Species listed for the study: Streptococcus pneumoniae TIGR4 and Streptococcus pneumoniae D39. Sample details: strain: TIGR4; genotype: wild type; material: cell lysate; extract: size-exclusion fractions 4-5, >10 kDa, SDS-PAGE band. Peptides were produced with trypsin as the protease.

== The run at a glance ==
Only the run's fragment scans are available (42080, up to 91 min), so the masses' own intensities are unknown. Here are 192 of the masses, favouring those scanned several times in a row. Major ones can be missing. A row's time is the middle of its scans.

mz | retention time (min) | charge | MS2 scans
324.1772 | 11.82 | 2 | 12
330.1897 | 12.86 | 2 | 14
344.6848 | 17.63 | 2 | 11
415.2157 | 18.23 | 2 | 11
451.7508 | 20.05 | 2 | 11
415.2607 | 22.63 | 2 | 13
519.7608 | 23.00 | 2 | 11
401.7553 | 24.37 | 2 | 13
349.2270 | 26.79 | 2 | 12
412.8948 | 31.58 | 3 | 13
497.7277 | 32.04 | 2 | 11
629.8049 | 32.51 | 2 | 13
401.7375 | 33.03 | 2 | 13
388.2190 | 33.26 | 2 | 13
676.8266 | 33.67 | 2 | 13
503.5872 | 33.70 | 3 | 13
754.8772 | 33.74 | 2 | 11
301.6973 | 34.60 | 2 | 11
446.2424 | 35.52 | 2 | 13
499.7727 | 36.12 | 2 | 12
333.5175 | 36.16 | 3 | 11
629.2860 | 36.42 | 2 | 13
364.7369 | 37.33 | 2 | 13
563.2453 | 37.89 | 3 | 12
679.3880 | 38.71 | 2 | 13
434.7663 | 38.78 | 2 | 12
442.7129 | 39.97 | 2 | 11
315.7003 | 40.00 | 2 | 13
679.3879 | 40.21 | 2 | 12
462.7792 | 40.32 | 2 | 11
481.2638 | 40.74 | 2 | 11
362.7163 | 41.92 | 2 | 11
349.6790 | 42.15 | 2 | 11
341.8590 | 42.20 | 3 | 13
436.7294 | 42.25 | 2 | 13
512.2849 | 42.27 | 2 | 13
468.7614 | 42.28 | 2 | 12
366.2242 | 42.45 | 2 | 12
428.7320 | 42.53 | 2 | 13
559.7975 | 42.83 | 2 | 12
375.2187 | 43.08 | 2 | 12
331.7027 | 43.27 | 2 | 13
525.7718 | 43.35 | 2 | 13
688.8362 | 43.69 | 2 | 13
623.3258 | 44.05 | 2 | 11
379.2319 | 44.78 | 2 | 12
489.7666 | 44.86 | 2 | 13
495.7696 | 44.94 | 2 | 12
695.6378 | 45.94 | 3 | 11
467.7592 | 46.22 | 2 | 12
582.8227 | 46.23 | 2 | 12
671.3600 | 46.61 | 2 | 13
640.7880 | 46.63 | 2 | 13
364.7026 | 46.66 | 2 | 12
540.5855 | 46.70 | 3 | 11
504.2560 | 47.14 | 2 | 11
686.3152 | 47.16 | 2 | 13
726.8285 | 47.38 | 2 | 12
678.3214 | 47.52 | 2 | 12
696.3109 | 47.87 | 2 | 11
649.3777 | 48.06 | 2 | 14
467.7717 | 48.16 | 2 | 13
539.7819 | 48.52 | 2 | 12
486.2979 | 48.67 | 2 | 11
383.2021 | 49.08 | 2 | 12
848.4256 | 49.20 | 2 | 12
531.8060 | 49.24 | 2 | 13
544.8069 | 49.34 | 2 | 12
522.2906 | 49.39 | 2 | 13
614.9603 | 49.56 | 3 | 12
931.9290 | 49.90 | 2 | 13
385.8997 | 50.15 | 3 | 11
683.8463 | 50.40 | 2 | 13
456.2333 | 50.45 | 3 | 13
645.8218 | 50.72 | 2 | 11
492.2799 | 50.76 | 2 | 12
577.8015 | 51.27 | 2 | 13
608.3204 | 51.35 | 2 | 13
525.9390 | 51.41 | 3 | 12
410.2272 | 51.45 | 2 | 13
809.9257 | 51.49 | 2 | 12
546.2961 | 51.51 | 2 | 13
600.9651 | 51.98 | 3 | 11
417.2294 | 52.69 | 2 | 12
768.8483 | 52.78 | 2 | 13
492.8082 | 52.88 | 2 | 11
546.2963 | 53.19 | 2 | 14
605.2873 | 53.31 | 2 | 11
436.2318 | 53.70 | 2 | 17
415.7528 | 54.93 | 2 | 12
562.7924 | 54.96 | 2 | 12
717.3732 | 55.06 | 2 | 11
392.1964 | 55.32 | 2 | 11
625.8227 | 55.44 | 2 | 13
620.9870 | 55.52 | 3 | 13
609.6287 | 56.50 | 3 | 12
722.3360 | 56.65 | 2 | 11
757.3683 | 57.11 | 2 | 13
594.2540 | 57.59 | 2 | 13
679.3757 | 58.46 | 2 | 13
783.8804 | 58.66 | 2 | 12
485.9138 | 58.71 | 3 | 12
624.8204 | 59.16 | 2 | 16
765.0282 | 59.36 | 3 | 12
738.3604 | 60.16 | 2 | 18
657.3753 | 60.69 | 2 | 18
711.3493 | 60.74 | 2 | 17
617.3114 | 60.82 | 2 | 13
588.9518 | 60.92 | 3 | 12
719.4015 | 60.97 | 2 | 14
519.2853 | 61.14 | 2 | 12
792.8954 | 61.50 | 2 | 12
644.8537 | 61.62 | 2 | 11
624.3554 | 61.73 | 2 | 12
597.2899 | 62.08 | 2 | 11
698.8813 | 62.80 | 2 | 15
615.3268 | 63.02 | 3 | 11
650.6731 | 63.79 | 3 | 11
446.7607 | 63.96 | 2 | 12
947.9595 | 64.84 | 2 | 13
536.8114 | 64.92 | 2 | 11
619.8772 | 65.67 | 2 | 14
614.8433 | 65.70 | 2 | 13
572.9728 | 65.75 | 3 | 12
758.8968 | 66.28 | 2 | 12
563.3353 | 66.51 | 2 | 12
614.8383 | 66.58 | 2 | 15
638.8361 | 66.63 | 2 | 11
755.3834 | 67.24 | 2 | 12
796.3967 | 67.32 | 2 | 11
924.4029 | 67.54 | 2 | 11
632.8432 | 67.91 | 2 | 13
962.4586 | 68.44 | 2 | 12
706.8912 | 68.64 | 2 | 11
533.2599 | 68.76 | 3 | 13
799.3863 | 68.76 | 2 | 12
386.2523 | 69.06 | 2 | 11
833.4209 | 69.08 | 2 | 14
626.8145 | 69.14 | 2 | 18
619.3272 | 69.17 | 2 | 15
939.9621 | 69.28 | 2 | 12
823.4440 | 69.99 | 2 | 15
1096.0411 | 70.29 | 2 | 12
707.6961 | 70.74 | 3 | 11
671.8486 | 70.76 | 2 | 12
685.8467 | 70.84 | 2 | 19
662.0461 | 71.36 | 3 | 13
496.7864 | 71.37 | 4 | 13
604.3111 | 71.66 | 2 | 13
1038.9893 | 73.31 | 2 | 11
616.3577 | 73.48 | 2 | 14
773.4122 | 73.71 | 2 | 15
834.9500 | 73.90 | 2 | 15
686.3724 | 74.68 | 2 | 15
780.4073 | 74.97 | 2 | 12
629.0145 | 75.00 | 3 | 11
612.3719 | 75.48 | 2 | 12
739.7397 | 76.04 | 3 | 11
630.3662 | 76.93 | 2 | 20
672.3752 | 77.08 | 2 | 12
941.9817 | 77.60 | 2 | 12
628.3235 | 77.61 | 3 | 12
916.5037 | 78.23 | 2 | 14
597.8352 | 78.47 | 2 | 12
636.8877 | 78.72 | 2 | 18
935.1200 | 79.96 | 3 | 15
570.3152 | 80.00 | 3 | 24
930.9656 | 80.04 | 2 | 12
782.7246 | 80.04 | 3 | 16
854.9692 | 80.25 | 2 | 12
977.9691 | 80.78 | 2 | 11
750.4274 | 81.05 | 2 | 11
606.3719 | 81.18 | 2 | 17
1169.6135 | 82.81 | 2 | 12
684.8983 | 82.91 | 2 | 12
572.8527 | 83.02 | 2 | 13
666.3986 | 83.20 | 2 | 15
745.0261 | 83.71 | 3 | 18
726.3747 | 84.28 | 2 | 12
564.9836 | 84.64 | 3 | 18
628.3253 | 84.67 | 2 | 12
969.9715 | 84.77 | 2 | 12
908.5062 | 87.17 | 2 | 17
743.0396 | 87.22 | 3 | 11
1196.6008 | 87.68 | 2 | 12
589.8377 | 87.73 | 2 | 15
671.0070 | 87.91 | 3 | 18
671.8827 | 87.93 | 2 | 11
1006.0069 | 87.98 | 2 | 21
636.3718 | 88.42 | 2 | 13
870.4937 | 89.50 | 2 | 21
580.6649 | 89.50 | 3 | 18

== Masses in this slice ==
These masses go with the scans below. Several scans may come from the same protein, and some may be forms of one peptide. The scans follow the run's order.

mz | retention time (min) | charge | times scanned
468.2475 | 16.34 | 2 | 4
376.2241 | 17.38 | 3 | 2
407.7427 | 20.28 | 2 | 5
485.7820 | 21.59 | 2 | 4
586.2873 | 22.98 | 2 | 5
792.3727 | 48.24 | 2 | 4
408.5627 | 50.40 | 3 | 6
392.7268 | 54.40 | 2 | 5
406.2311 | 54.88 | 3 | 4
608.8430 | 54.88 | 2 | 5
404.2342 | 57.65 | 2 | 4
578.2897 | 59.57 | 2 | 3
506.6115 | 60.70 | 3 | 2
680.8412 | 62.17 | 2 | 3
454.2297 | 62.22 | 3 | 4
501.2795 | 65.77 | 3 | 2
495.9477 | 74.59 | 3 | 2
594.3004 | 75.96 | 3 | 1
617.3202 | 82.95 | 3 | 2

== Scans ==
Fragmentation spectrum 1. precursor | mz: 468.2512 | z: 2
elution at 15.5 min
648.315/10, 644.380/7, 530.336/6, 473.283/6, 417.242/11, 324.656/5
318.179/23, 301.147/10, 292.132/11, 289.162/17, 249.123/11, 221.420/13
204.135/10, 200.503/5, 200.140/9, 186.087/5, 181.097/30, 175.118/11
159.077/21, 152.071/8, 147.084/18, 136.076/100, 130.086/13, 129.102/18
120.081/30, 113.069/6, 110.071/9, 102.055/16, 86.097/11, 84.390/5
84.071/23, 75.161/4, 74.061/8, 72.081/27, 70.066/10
Plausible peptides: {"YQNLVNGK": "almost certain, 99%"}
From: NADP-dependent glyceraldehyde-3-phosphate dehydrogenase (gapN, A0A0H2UQ00)
Peak identities: imm(Y) (136.076); imm(V) (72.081); y3 (318.179); y1-H2O (129.102); y1-NH3 (130.086); imm(L/I) (86.097); y4 (417.242); b2 (292.132); y2 (204.135); y3-NH3 (301.147); y6 (644.380); y5 (530.336)

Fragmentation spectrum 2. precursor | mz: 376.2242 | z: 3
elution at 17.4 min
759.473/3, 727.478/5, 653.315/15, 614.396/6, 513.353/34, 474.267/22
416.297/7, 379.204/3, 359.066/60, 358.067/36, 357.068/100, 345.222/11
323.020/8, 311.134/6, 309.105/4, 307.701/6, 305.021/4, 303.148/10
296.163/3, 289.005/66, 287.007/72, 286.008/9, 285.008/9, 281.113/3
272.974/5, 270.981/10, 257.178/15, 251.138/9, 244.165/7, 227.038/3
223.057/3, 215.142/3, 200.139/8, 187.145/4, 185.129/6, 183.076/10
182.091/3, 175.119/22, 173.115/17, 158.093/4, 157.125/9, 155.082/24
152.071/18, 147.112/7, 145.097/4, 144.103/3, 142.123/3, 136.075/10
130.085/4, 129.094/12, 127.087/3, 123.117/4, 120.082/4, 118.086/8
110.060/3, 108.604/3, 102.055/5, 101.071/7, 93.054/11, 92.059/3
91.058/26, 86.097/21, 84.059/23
Plausible peptides: {"EAQALTPIKR": "almost certain, 99%"}
From: NADP-dependent glyceraldehyde-3-phosphate dehydrogenase (gapN, A0A0H2UQ00)
Peak identities: y4 (513.353); y1 (175.119); imm(L/I) (86.097); y4(2+) (257.178); b2-H2O (183.076); y3-NH3(2+) (200.139); imm(Q) (101.071); y3 (416.297); b3-H2O (311.134); y5 (614.396); y5(2+) (307.701); a1 (102.055); y6 (727.478); y1-NH3 (158.093)

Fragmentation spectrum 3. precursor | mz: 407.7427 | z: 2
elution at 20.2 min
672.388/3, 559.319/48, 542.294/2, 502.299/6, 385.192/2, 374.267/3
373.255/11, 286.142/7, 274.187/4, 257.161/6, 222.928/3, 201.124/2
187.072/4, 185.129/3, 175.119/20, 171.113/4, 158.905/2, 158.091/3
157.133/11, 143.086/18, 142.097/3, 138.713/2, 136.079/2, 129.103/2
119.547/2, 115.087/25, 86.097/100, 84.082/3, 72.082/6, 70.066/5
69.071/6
Plausible peptides: {"AAIGEVVR": "almost certain, 99%"}
From: NADP-dependent glyceraldehyde-3-phosphate dehydrogenase (gapN, A0A0H2UQ00)
Peak identities: imm(L/I) (86.097); y5 (559.319); a2 (115.087); y1 (175.119); internal-AI-CO (157.133); y3 (373.255); internal-GEV (286.142); imm(V) (72.082); y2-NH3 (257.161); y4 (502.299); internal-IG (171.113); y2 (274.187); internal-GE (187.072); internal-AI (185.129); y1-NH3 (158.091); y5-NH3 (542.294)

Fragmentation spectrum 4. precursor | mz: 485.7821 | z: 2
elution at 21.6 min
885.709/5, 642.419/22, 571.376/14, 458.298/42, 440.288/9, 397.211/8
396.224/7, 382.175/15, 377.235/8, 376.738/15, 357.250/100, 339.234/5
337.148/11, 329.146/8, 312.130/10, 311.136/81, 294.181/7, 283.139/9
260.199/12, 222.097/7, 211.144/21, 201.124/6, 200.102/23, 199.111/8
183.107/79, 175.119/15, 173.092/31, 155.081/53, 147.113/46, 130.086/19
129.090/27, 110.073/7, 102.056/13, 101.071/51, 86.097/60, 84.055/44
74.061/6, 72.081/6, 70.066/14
Compared with scan 2, the neutral mass is about 156.10 Da lighter. Shifted by that mass: scan 2's y3 to 260.199 (y2 here), y4 to 357.250 (y3 here), y5 to 458.298 (y4 here), y6 to 571.376 (y5 here).
Plausible peptides: {"EAQALTPIK": "almost certain, 99%"}
From: NADP-dependent glyceraldehyde-3-phosphate dehydrogenase (gapN, A0A0H2UQ00)
Peak identities: y3 (357.250); b3-H2O (311.136); imm(L/I) (86.097); imm(Q) (101.071); y1 (147.113); y4 (458.298); a2 (173.092); internal-AQ (200.102); y6 (642.419); internal-PI (211.144); y1-NH3 (130.086); b4-H2O (382.175); y7-H2O(2+) (376.738); imm(P) (70.066); y5 (571.376); a1 (102.056); y2 (260.199); y4-H2O (440.288); b3 (329.146); imm(T) (74.061)

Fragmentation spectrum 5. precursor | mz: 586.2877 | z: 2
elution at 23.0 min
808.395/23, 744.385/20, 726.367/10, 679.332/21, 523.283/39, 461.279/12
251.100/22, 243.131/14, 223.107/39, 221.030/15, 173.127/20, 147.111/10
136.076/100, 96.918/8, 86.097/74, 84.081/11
Plausible peptides: {"YSIEAM(ox)TNVK": "almost certain, 99%"}
From: NADP-dependent glyceraldehyde-3-phosphate dehydrogenase (gapN, A0A0H2UQ00)
Peak identities: imm(Y) (136.076); imm(L/I) (86.097); a2 (223.107); y7 (808.395); b2 (251.100); y6 (679.332); y7-CH4SO (744.385); internal-IE (243.131); y4 (461.279); imm(K-NH3) (84.081); y1 (147.111)

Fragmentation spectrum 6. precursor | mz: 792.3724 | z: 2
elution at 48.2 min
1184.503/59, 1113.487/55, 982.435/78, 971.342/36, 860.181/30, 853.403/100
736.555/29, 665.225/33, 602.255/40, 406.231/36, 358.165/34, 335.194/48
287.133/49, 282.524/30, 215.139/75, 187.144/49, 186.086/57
Plausible peptides: {"ITGQAMEGGGFEATSK": "highly likely, 90%"}
From: NADP-dependent glyceraldehyde-3-phosphate dehydrogenase (gapN, A0A0H2UQ00)
Peak identities: y9 (853.403); y10 (982.435); b2 (215.139); y12 (1184.503); internal-GQ (186.086); y11 (1113.487); internal-TGQ (287.133); a2 (187.144); y3 (335.194); y4 (406.231)

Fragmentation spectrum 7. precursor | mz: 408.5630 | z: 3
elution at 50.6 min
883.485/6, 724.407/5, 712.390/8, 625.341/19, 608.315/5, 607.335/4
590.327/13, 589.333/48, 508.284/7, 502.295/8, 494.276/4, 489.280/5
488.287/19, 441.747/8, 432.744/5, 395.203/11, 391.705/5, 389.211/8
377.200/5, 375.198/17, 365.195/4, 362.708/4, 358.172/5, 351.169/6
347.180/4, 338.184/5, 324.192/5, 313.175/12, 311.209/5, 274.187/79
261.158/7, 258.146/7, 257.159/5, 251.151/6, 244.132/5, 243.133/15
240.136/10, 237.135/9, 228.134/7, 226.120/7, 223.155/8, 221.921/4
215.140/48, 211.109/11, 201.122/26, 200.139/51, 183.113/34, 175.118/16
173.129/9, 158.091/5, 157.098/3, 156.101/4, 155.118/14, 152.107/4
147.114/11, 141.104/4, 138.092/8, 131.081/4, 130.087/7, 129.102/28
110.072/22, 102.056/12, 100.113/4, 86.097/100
Plausible peptides: {"LEVGTVHINNK": "almost certain, 99%"}
From: NADP-dependent glyceraldehyde-3-phosphate dehydrogenase (gapN, A0A0H2UQ00)
Peak identities: imm(L/I) (86.097); a2 (215.140); y1-H2O (129.102); imm(H) (110.072); y5 (625.341); y4 (488.287); y3 (375.198); b2 (243.133); imm(E) (102.056); y5(2+) (313.175); internal-GTVH (395.203); y1 (147.114); internal-VGT-H2O (240.136); y8(2+) (441.747); y1-NH3 (130.087); y2 (261.158); internal-VGT (258.146); y8-H2O(2+) (432.744); internal-TVH (338.184); y2-NH3 (244.132); b3-H2O (324.192); y3-NH3 (358.172); y6 (724.407); y5-NH3 (608.315); internal-HIN (365.195); y2(2+) (131.081); y6(2+) (362.708)

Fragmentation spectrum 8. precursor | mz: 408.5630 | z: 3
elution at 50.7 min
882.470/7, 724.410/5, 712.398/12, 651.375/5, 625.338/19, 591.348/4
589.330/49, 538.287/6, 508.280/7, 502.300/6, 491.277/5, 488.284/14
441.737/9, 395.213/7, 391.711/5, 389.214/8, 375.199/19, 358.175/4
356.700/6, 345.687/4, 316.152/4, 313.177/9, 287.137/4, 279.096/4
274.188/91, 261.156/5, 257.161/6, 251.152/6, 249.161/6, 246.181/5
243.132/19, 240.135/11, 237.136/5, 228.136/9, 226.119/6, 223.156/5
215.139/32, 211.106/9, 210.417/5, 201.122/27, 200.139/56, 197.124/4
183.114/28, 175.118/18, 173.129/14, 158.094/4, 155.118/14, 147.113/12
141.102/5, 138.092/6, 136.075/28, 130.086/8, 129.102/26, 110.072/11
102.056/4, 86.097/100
The same precursor as scan 7 and at about the same time. Shared peaks include scan 7's y1, y2, y3, y4, y5, y5(2+), y6 and y8(2+).
Plausible peptides: {"LEVGTVHINNK": "almost certain, 99%"}
From: NADP-dependent glyceraldehyde-3-phosphate dehydrogenase (gapN, A0A0H2UQ00)
Peak identities: imm(L/I) (86.097); a2 (215.139); y1-H2O (129.102); b2 (243.132); y3 (375.199); y5 (625.338); y4 (488.284); y1 (147.113); imm(H) (110.072); y5(2+) (313.177); y8(2+) (441.737); y1-NH3 (130.086); y8 (882.470); y9(2+) (491.277); y2 (261.156); y6 (724.410); imm(E) (102.056); y3-NH3 (358.175)

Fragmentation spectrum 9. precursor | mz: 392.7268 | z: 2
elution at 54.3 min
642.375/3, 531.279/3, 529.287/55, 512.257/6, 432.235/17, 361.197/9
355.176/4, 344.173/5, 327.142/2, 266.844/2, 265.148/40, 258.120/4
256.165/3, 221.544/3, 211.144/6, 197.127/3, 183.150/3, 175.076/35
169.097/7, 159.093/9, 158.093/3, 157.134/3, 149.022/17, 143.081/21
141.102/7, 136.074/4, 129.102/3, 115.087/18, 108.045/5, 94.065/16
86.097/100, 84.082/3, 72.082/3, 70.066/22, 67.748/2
Plausible peptides: {"AALPAWR": "almost certain, 99%"}
From: NADP-dependent glyceraldehyde-3-phosphate dehydrogenase (gapN, A0A0H2UQ00)
Peak identities: imm(L/I) (86.097); y4 (529.287); y4(2+) (265.148); imm(P) (70.066); b2 (143.081); a2 (115.087); y3 (432.235); y2 (361.197); imm(W) (159.093); internal-PA (169.097); internal-PA-CO (141.102); y4-NH3 (512.257); internal-LP (211.144); y2-NH3 (344.173); internal-PAW (355.176); y5 (642.375); y1-NH3 (158.093); b3 (256.165); internal-LP-CO (183.150)

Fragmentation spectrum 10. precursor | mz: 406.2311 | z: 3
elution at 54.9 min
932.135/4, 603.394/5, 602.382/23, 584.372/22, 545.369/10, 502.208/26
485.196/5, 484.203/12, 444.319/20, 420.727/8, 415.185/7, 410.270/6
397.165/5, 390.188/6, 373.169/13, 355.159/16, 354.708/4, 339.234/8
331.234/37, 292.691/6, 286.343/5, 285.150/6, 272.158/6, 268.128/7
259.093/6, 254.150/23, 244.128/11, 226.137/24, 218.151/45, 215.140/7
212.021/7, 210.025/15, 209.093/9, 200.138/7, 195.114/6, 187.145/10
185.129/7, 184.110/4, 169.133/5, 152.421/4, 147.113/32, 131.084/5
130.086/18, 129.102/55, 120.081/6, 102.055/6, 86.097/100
Plausible peptides: {"DKEEIGTILAK": "almost certain, 99%"}
From: NADP-dependent glyceraldehyde-3-phosphate dehydrogenase (gapN, A0A0H2UQ00)
Peak identities: imm(L/I) (86.097); y1-H2O (129.102); y2 (218.151); y3 (331.234); y1 (147.113); b4 (502.208); y6 (602.382); internal-IGT-H2O (254.150); y6-H2O (584.372); y4 (444.319); y1-NH3 (130.086); b3-H2O (355.159); b3 (373.169); b4-H2O (484.203); b2 (244.128); internal-TI-CO (187.145); y5 (545.369); internal-TI (215.140); internal-LA (185.129); y2-H2O (200.138); internal-EE (259.093); y6-H2O(2+) (292.691); internal-IGT (272.158); imm(E) (102.055); b4-NH3 (485.196)

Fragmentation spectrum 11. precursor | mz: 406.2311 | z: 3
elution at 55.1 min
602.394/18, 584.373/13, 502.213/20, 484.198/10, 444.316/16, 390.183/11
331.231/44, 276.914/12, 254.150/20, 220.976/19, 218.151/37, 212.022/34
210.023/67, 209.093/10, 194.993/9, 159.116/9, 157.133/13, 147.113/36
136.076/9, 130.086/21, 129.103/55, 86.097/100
The same precursor as scan 10 and at about the same time. Recurring here: scan 10's b4, y1, y2, y3, y4 and y6.
Plausible peptides: {"DKEEIGTILAK": "almost certain, 99%"}
From: NADP-dependent glyceraldehyde-3-phosphate dehydrogenase (gapN, A0A0H2UQ00)
Peak identities: imm(L/I) (86.097); y1-H2O (129.103); y3 (331.231); y2 (218.151); y1 (147.113); y1-NH3 (130.086); b4 (502.213); y6 (602.394); y4 (444.316); y6-H2O (584.373); b4-H2O (484.198)

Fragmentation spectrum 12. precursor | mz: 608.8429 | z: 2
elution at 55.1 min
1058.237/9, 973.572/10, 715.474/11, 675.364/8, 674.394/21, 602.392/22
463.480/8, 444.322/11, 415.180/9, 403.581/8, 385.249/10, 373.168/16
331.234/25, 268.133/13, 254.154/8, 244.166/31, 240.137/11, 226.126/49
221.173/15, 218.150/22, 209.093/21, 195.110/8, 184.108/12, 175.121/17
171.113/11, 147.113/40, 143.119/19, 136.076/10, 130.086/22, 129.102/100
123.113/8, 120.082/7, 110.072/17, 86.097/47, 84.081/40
Same neutral mass as scan 10, in a different charge state and at about the same time. The peaks in common include scan 10's b3, y1, y2, y3, y4 and y6.
Plausible peptides: {"DKEEIGTILAK": "almost certain, 99%"}
From: NADP-dependent glyceraldehyde-3-phosphate dehydrogenase (gapN, A0A0H2UQ00)
Peak identities: y1-H2O (129.102); imm(L/I) (86.097); y1 (147.113); imm(K-NH3) (84.081); y3 (331.234); y1-NH3 (130.086); y6 (602.392); y2 (218.150); b3 (373.168); y7 (715.474); y4 (444.322); internal-IGTI (385.249); y9 (973.572)

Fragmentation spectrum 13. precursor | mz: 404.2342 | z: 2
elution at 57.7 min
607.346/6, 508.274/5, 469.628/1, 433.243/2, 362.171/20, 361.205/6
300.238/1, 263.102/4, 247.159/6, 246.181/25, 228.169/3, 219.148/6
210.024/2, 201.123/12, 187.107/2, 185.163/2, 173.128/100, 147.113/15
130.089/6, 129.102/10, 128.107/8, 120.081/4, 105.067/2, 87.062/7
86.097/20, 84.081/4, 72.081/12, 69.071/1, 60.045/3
Plausible peptides: {"SIVFDVK": "highly likely, 90%"}
From: NADP-dependent glyceraldehyde-3-phosphate dehydrogenase (gapN, A0A0H2UQ00)
Peak identities: a2 (173.128); y2 (246.181); internal-VFD (362.171); imm(L/I) (86.097); y1 (147.113); b2 (201.123); imm(V) (72.081); y1-H2O (129.102); y3 (361.205); y5 (607.346); y4 (508.274); internal-FD (263.102); imm(K-NH3) (84.081); imm(F) (120.081); y2-H2O (228.169); a1 (60.045)

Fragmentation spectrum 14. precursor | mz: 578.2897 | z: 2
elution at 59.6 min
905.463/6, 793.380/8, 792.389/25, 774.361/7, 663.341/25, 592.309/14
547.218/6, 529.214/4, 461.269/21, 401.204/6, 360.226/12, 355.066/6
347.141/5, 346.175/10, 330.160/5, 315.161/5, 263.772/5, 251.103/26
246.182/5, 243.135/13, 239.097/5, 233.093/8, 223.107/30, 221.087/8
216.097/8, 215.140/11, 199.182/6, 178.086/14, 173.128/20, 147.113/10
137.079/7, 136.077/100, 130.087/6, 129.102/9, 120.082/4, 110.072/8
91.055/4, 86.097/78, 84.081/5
Relative to scan 5, the neutral mass is about 16.00 Da lighter. The peaks in common include scan 5's b2, y1 and y4. Shifted by that mass: that scan's y6 to 663.341, y7 to 792.389.
Plausible peptides: {"YSIEAMTNVK": "almost certain, 99%"}
From: NADP-dependent glyceraldehyde-3-phosphate dehydrogenase (gapN, A0A0H2UQ00)
Peak identities: imm(Y) (136.077); imm(L/I) (86.097); a2 (223.107); b2 (251.103); y6 (663.341); y7 (792.389); y4 (461.269); y5 (592.309); internal-IE (243.135); y3 (360.226); internal-IE-CO (215.140); y1 (147.113); b3-H2O (346.175); y1-H2O (129.102); internal-TN (216.097); b2-H2O (233.093); imm(Y)+i (137.079); y1-NH3 (130.087); y8 (905.463); internal-SIEA (401.204); imm(K-NH3) (84.081); y2 (246.182)

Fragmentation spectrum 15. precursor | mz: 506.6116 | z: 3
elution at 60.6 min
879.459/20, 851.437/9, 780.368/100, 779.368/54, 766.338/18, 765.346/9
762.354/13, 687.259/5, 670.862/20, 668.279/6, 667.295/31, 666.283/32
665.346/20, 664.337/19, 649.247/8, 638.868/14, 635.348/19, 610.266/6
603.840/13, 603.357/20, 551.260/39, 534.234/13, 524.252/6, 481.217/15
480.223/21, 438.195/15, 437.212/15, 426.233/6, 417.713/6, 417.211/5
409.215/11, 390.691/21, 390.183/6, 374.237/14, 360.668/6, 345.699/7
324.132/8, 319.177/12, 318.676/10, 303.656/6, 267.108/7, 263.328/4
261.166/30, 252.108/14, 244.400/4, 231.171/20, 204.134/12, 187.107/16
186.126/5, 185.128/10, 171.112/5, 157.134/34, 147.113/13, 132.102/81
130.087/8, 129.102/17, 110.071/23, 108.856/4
Plausible peptides: {"LAGM(ox)RPIM(ox)LELGGK": "highly likely, 90%"}
From: NADP-dependent glyceraldehyde-3-phosphate dehydrogenase (gapN, A0A0H2UQ00)
Peak identities: a2 (157.134); y1-H2O (129.102); y2-NH3 (187.107); y4 (374.237); y1 (147.113); y2 (204.134); b2 (185.128); y1-NH3 (130.087); y11(3+) (426.233)

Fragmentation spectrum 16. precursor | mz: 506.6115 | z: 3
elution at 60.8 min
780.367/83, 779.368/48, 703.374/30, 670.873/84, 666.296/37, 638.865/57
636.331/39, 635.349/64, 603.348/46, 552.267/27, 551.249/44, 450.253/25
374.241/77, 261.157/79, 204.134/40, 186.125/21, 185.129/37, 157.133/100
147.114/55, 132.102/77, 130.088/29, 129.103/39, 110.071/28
Same precursor as scan 15 and at about the same time. The peaks in common include scan 15's b2, y1, y2 and y4.
Plausible peptides: {"LAGM(ox)RPIM(ox)LELGGK": "highly likely, 90%"}
From: NADP-dependent glyceraldehyde-3-phosphate dehydrogenase (gapN, A0A0H2UQ00)
Peak identities: a2 (157.133); y3 (261.157); y4 (374.241); y1 (147.114); y2 (204.134); y1-H2O (129.103); b2 (185.129); y1-NH3 (130.088); y2-H2O (186.125)

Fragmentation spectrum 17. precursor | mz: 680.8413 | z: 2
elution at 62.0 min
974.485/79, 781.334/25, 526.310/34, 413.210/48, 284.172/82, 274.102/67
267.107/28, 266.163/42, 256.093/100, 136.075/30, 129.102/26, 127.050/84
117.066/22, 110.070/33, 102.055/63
Plausible peptides: {"GSEIGDYIIEHK": "highly likely, 90%"}
From: NADP-dependent glyceraldehyde-3-phosphate dehydrogenase (gapN, A0A0H2UQ00)
Peak identities: b3-H2O (256.093); b2-H2O (127.050); y2 (284.172); y8 (974.485); b3 (274.102); imm(E) (102.055); y3 (413.210); y2-H2O (266.163); imm(H) (110.070); imm(Y) (136.075); internal-EH (267.107); y1-H2O (129.102); a2 (117.066)

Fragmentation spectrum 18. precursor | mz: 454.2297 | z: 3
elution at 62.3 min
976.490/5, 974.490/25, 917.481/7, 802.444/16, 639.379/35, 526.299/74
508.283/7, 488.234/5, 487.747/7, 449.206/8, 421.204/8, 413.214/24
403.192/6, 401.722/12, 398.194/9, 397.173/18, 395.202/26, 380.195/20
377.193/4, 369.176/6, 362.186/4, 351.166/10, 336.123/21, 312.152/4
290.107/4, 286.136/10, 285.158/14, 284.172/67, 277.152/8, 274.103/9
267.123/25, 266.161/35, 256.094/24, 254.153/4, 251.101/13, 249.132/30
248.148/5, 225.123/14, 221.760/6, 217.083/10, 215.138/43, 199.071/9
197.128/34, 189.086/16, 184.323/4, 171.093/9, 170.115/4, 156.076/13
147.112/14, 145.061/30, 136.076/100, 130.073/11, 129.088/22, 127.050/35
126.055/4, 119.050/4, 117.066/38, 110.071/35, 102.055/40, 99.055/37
Same neutral mass as scan 17, in a different charge state and at about the same time. Shared peaks include scan 17's b3, y2, y3 and y8.
Plausible peptides: {"GSEIGDYIIEHK": "almost certain, 99%"}
From: NADP-dependent glyceraldehyde-3-phosphate dehydrogenase (gapN, A0A0H2UQ00)
Peak identities: imm(Y) (136.076); y4 (526.299); y2 (284.172); imm(E) (102.055); a2 (117.066); b2-H2O (127.050); y2-H2O (266.161); y5 (639.379); imm(H) (110.071); b2 (145.061); y3-H2O (395.202); y8 (974.490); y3 (413.214); b3-H2O (256.094); internal-SE-CO (189.086); y6 (802.444); y1 (147.112); y6(2+) (401.722); internal-SE (217.083); internal-SE-H2O (199.071); b3 (274.103); internal-YI (277.152); y8(2+) (487.747); y7 (917.481); y4-H2O (508.283); b4-H2O (369.176)

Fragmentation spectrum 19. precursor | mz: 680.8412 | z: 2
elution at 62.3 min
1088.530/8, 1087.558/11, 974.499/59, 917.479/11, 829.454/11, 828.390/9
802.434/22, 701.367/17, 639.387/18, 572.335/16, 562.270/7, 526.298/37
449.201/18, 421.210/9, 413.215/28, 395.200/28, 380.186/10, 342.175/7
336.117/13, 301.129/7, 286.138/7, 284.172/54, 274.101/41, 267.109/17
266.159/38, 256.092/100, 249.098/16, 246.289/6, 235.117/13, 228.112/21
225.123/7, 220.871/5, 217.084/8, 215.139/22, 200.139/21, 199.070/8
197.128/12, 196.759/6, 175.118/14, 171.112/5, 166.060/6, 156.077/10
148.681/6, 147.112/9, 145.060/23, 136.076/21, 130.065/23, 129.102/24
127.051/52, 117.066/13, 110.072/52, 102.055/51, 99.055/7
The same precursor as scan 17 and at about the same time. Recurring here: that scan's b3, y2, y3 and y8.
Plausible peptides: {"GSEIGDYIIEHK": "almost certain, 99%"}
From: NADP-dependent glyceraldehyde-3-phosphate dehydrogenase (gapN, A0A0H2UQ00)
Peak identities: b3-H2O (256.092); y8 (974.499); y2 (284.172); imm(H) (110.072); b2-H2O (127.051); imm(E) (102.055); b3 (274.101); y2-H2O (266.159); y4 (526.298); y3-H2O (395.200); y3 (413.215); y1-H2O (129.102); b2 (145.060); y6 (802.434); imm(Y) (136.076); internal-IGDY (449.201); y5 (639.387); internal-EH (267.109); internal-EH-H2O (249.098); internal-GDY (336.117); a2 (117.066); y9 (1087.558); y7 (917.479); y1 (147.112); internal-SE-H2O (199.070); internal-SE (217.084); internal-IGD (286.138); internal-IG (171.112)

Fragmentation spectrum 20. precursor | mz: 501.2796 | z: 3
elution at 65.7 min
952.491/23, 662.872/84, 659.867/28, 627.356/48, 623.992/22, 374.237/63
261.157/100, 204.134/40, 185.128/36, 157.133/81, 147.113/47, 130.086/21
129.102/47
Compared with scan 16, this peptide measures about 16.00 Da lighter. Recurring here: scan 16's b2, y1, y2, y3 and y4.
Plausible peptides: {"LAGMRPIM(ox)LELGGK": "about even, 60%", "LAGM(ox)RPIMLELGGK": "less likely, 30%"}
Positional isomers that this scan does not fully resolve.
From: NADP-dependent glyceraldehyde-3-phosphate dehydrogenase (gapN, A0A0H2UQ00)
Peak identities under the best match: y3 (261.157); a2 (157.133); y4 (374.237); y1-H2O (129.102); y1 (147.113); y2 (204.134); b2 (185.128); y1-NH3 (130.086)

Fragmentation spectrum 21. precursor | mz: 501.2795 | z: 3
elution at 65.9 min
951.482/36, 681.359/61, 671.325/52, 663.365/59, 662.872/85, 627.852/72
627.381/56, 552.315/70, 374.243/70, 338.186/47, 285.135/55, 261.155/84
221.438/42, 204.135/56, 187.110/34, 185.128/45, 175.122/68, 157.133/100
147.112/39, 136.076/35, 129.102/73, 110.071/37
Against scan 16, the neutral mass is about 16.00 Da lighter. The peaks in common include scan 16's b2, y1, y2, y3 and y4.
Plausible peptides: {"LAGMRPIM(ox)LELGGK": "more likely than not, 65%", "LAGM(ox)RPIMLELGGK": "less likely, 25%"}
Positional isomers that this scan does not fully resolve.
From: NADP-dependent glyceraldehyde-3-phosphate dehydrogenase (gapN, A0A0H2UQ00)
Peak identities under the best match: a2 (157.133); y3 (261.155); y1-H2O (129.102); y4 (374.243); y2 (204.135); b2 (185.128); y1 (147.112); y2-NH3 (187.110)

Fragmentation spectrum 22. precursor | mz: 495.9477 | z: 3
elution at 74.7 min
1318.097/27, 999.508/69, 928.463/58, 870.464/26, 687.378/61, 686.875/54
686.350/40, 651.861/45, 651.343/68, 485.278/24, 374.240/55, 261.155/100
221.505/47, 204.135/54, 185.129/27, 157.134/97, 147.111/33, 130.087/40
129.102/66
Relative to scan 16, the neutral mass is about 31.99 Da lighter. Recurring here: scan 16's b2, y1, y2, y3 and y4.
Plausible peptides: {"LAGMRPIMLELGGK": "almost certain, 99%"}
From: NADP-dependent glyceraldehyde-3-phosphate dehydrogenase (gapN, A0A0H2UQ00)
Peak identities: y3 (261.155); a2 (157.134); y1-H2O (129.102); y13(2+)+i (687.378); y4 (374.240); y13(2+) (686.875); y2 (204.135); y1-NH3 (130.087); y1 (147.111); b2 (185.129); b8 (870.464); y5-H2O (485.278)

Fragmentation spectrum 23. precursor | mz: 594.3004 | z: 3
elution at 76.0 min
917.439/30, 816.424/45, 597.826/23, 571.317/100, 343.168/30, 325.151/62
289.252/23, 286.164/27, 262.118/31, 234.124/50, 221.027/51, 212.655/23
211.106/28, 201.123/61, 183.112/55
Plausible peptides: {"EVNFINFTGSTPIGER": "about even, 60%", "other": "about even, 40%"}
From: NADP-dependent glyceraldehyde-3-phosphate dehydrogenase (gapN, A0A0H2UQ00), if the peptide is right
Peak identities: y5 (571.317); b3-H2O (325.151); a2 (201.123); internal-NF-CO (234.124); y8 (816.424); internal-NF (262.118); b3 (343.168); b2-H2O (211.106); y5(2+) (286.164)

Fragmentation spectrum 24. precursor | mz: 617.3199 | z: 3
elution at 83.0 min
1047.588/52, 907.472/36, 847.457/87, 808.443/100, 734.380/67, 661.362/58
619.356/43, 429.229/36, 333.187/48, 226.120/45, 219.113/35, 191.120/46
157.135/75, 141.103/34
Plausible peptides: {"AFEEAGIPAGVFNTITGR": "about even, 60%", "other": "about even, 40%"}
From: NADP-dependent glyceraldehyde-3-phosphate dehydrogenase (gapN, A0A0H2UQ00), if the peptide is right
Peak identities: y7 (808.443); y6 (661.362); y3 (333.187); a2 (191.120); internal-PAG (226.120); b2 (219.113)

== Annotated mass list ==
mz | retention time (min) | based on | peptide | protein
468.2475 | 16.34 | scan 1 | YQNLVNGK | gapN
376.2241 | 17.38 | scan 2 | EAQALTPIKR | gapN
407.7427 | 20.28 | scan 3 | AAIGEVVR | gapN
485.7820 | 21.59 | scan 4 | EAQALTPIK | gapN
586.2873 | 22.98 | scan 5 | YSIEAM(ox)TNVK | gapN
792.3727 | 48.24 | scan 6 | ITGQAMEGGGFEATSK | gapN
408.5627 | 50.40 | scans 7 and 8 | LEVGTVHINNK | gapN
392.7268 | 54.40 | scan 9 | AALPAWR | gapN
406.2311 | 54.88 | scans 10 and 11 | DKEEIGTILAK | gapN
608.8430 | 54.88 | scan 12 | DKEEIGTILAK | gapN
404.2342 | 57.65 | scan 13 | SIVFDVK | gapN
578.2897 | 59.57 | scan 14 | YSIEAMTNVK | gapN
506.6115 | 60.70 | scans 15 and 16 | LAGM(ox)RPIM(ox)LELGGK | gapN
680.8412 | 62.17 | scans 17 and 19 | GSEIGDYIIEHK | gapN
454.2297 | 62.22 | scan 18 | GSEIGDYIIEHK | gapN
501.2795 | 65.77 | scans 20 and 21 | LAGMRPIM(ox)LELGGK (site uncertain) | gapN
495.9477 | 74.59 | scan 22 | LAGMRPIMLELGGK | gapN
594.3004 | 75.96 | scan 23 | EVNFINFTGSTPIGER (uncertain) | gapN, if the peptide is right
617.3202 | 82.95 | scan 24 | AFEEAGIPAGVFNTITGR (uncertain) | gapN, if the peptide is right

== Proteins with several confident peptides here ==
- Scans 1, 2, 3, 4, 5, 6, 7, 8, 9, 10, 11, 12, 13, 14, 15, 16, 17, 18, 19, 20, 21 and 22: 12 peptides of NADP-dependent glyceraldehyde-3-phosphate dehydrogenase (gapN, A0A0H2UQ00). These scans cover residues 4-11, 50-56, 77-87, 95-102, 117-132, 209-220, 240-253, 344-353, 423-433 and 458-474 of its 474 residues. Scans 23 and 24 may belong here too.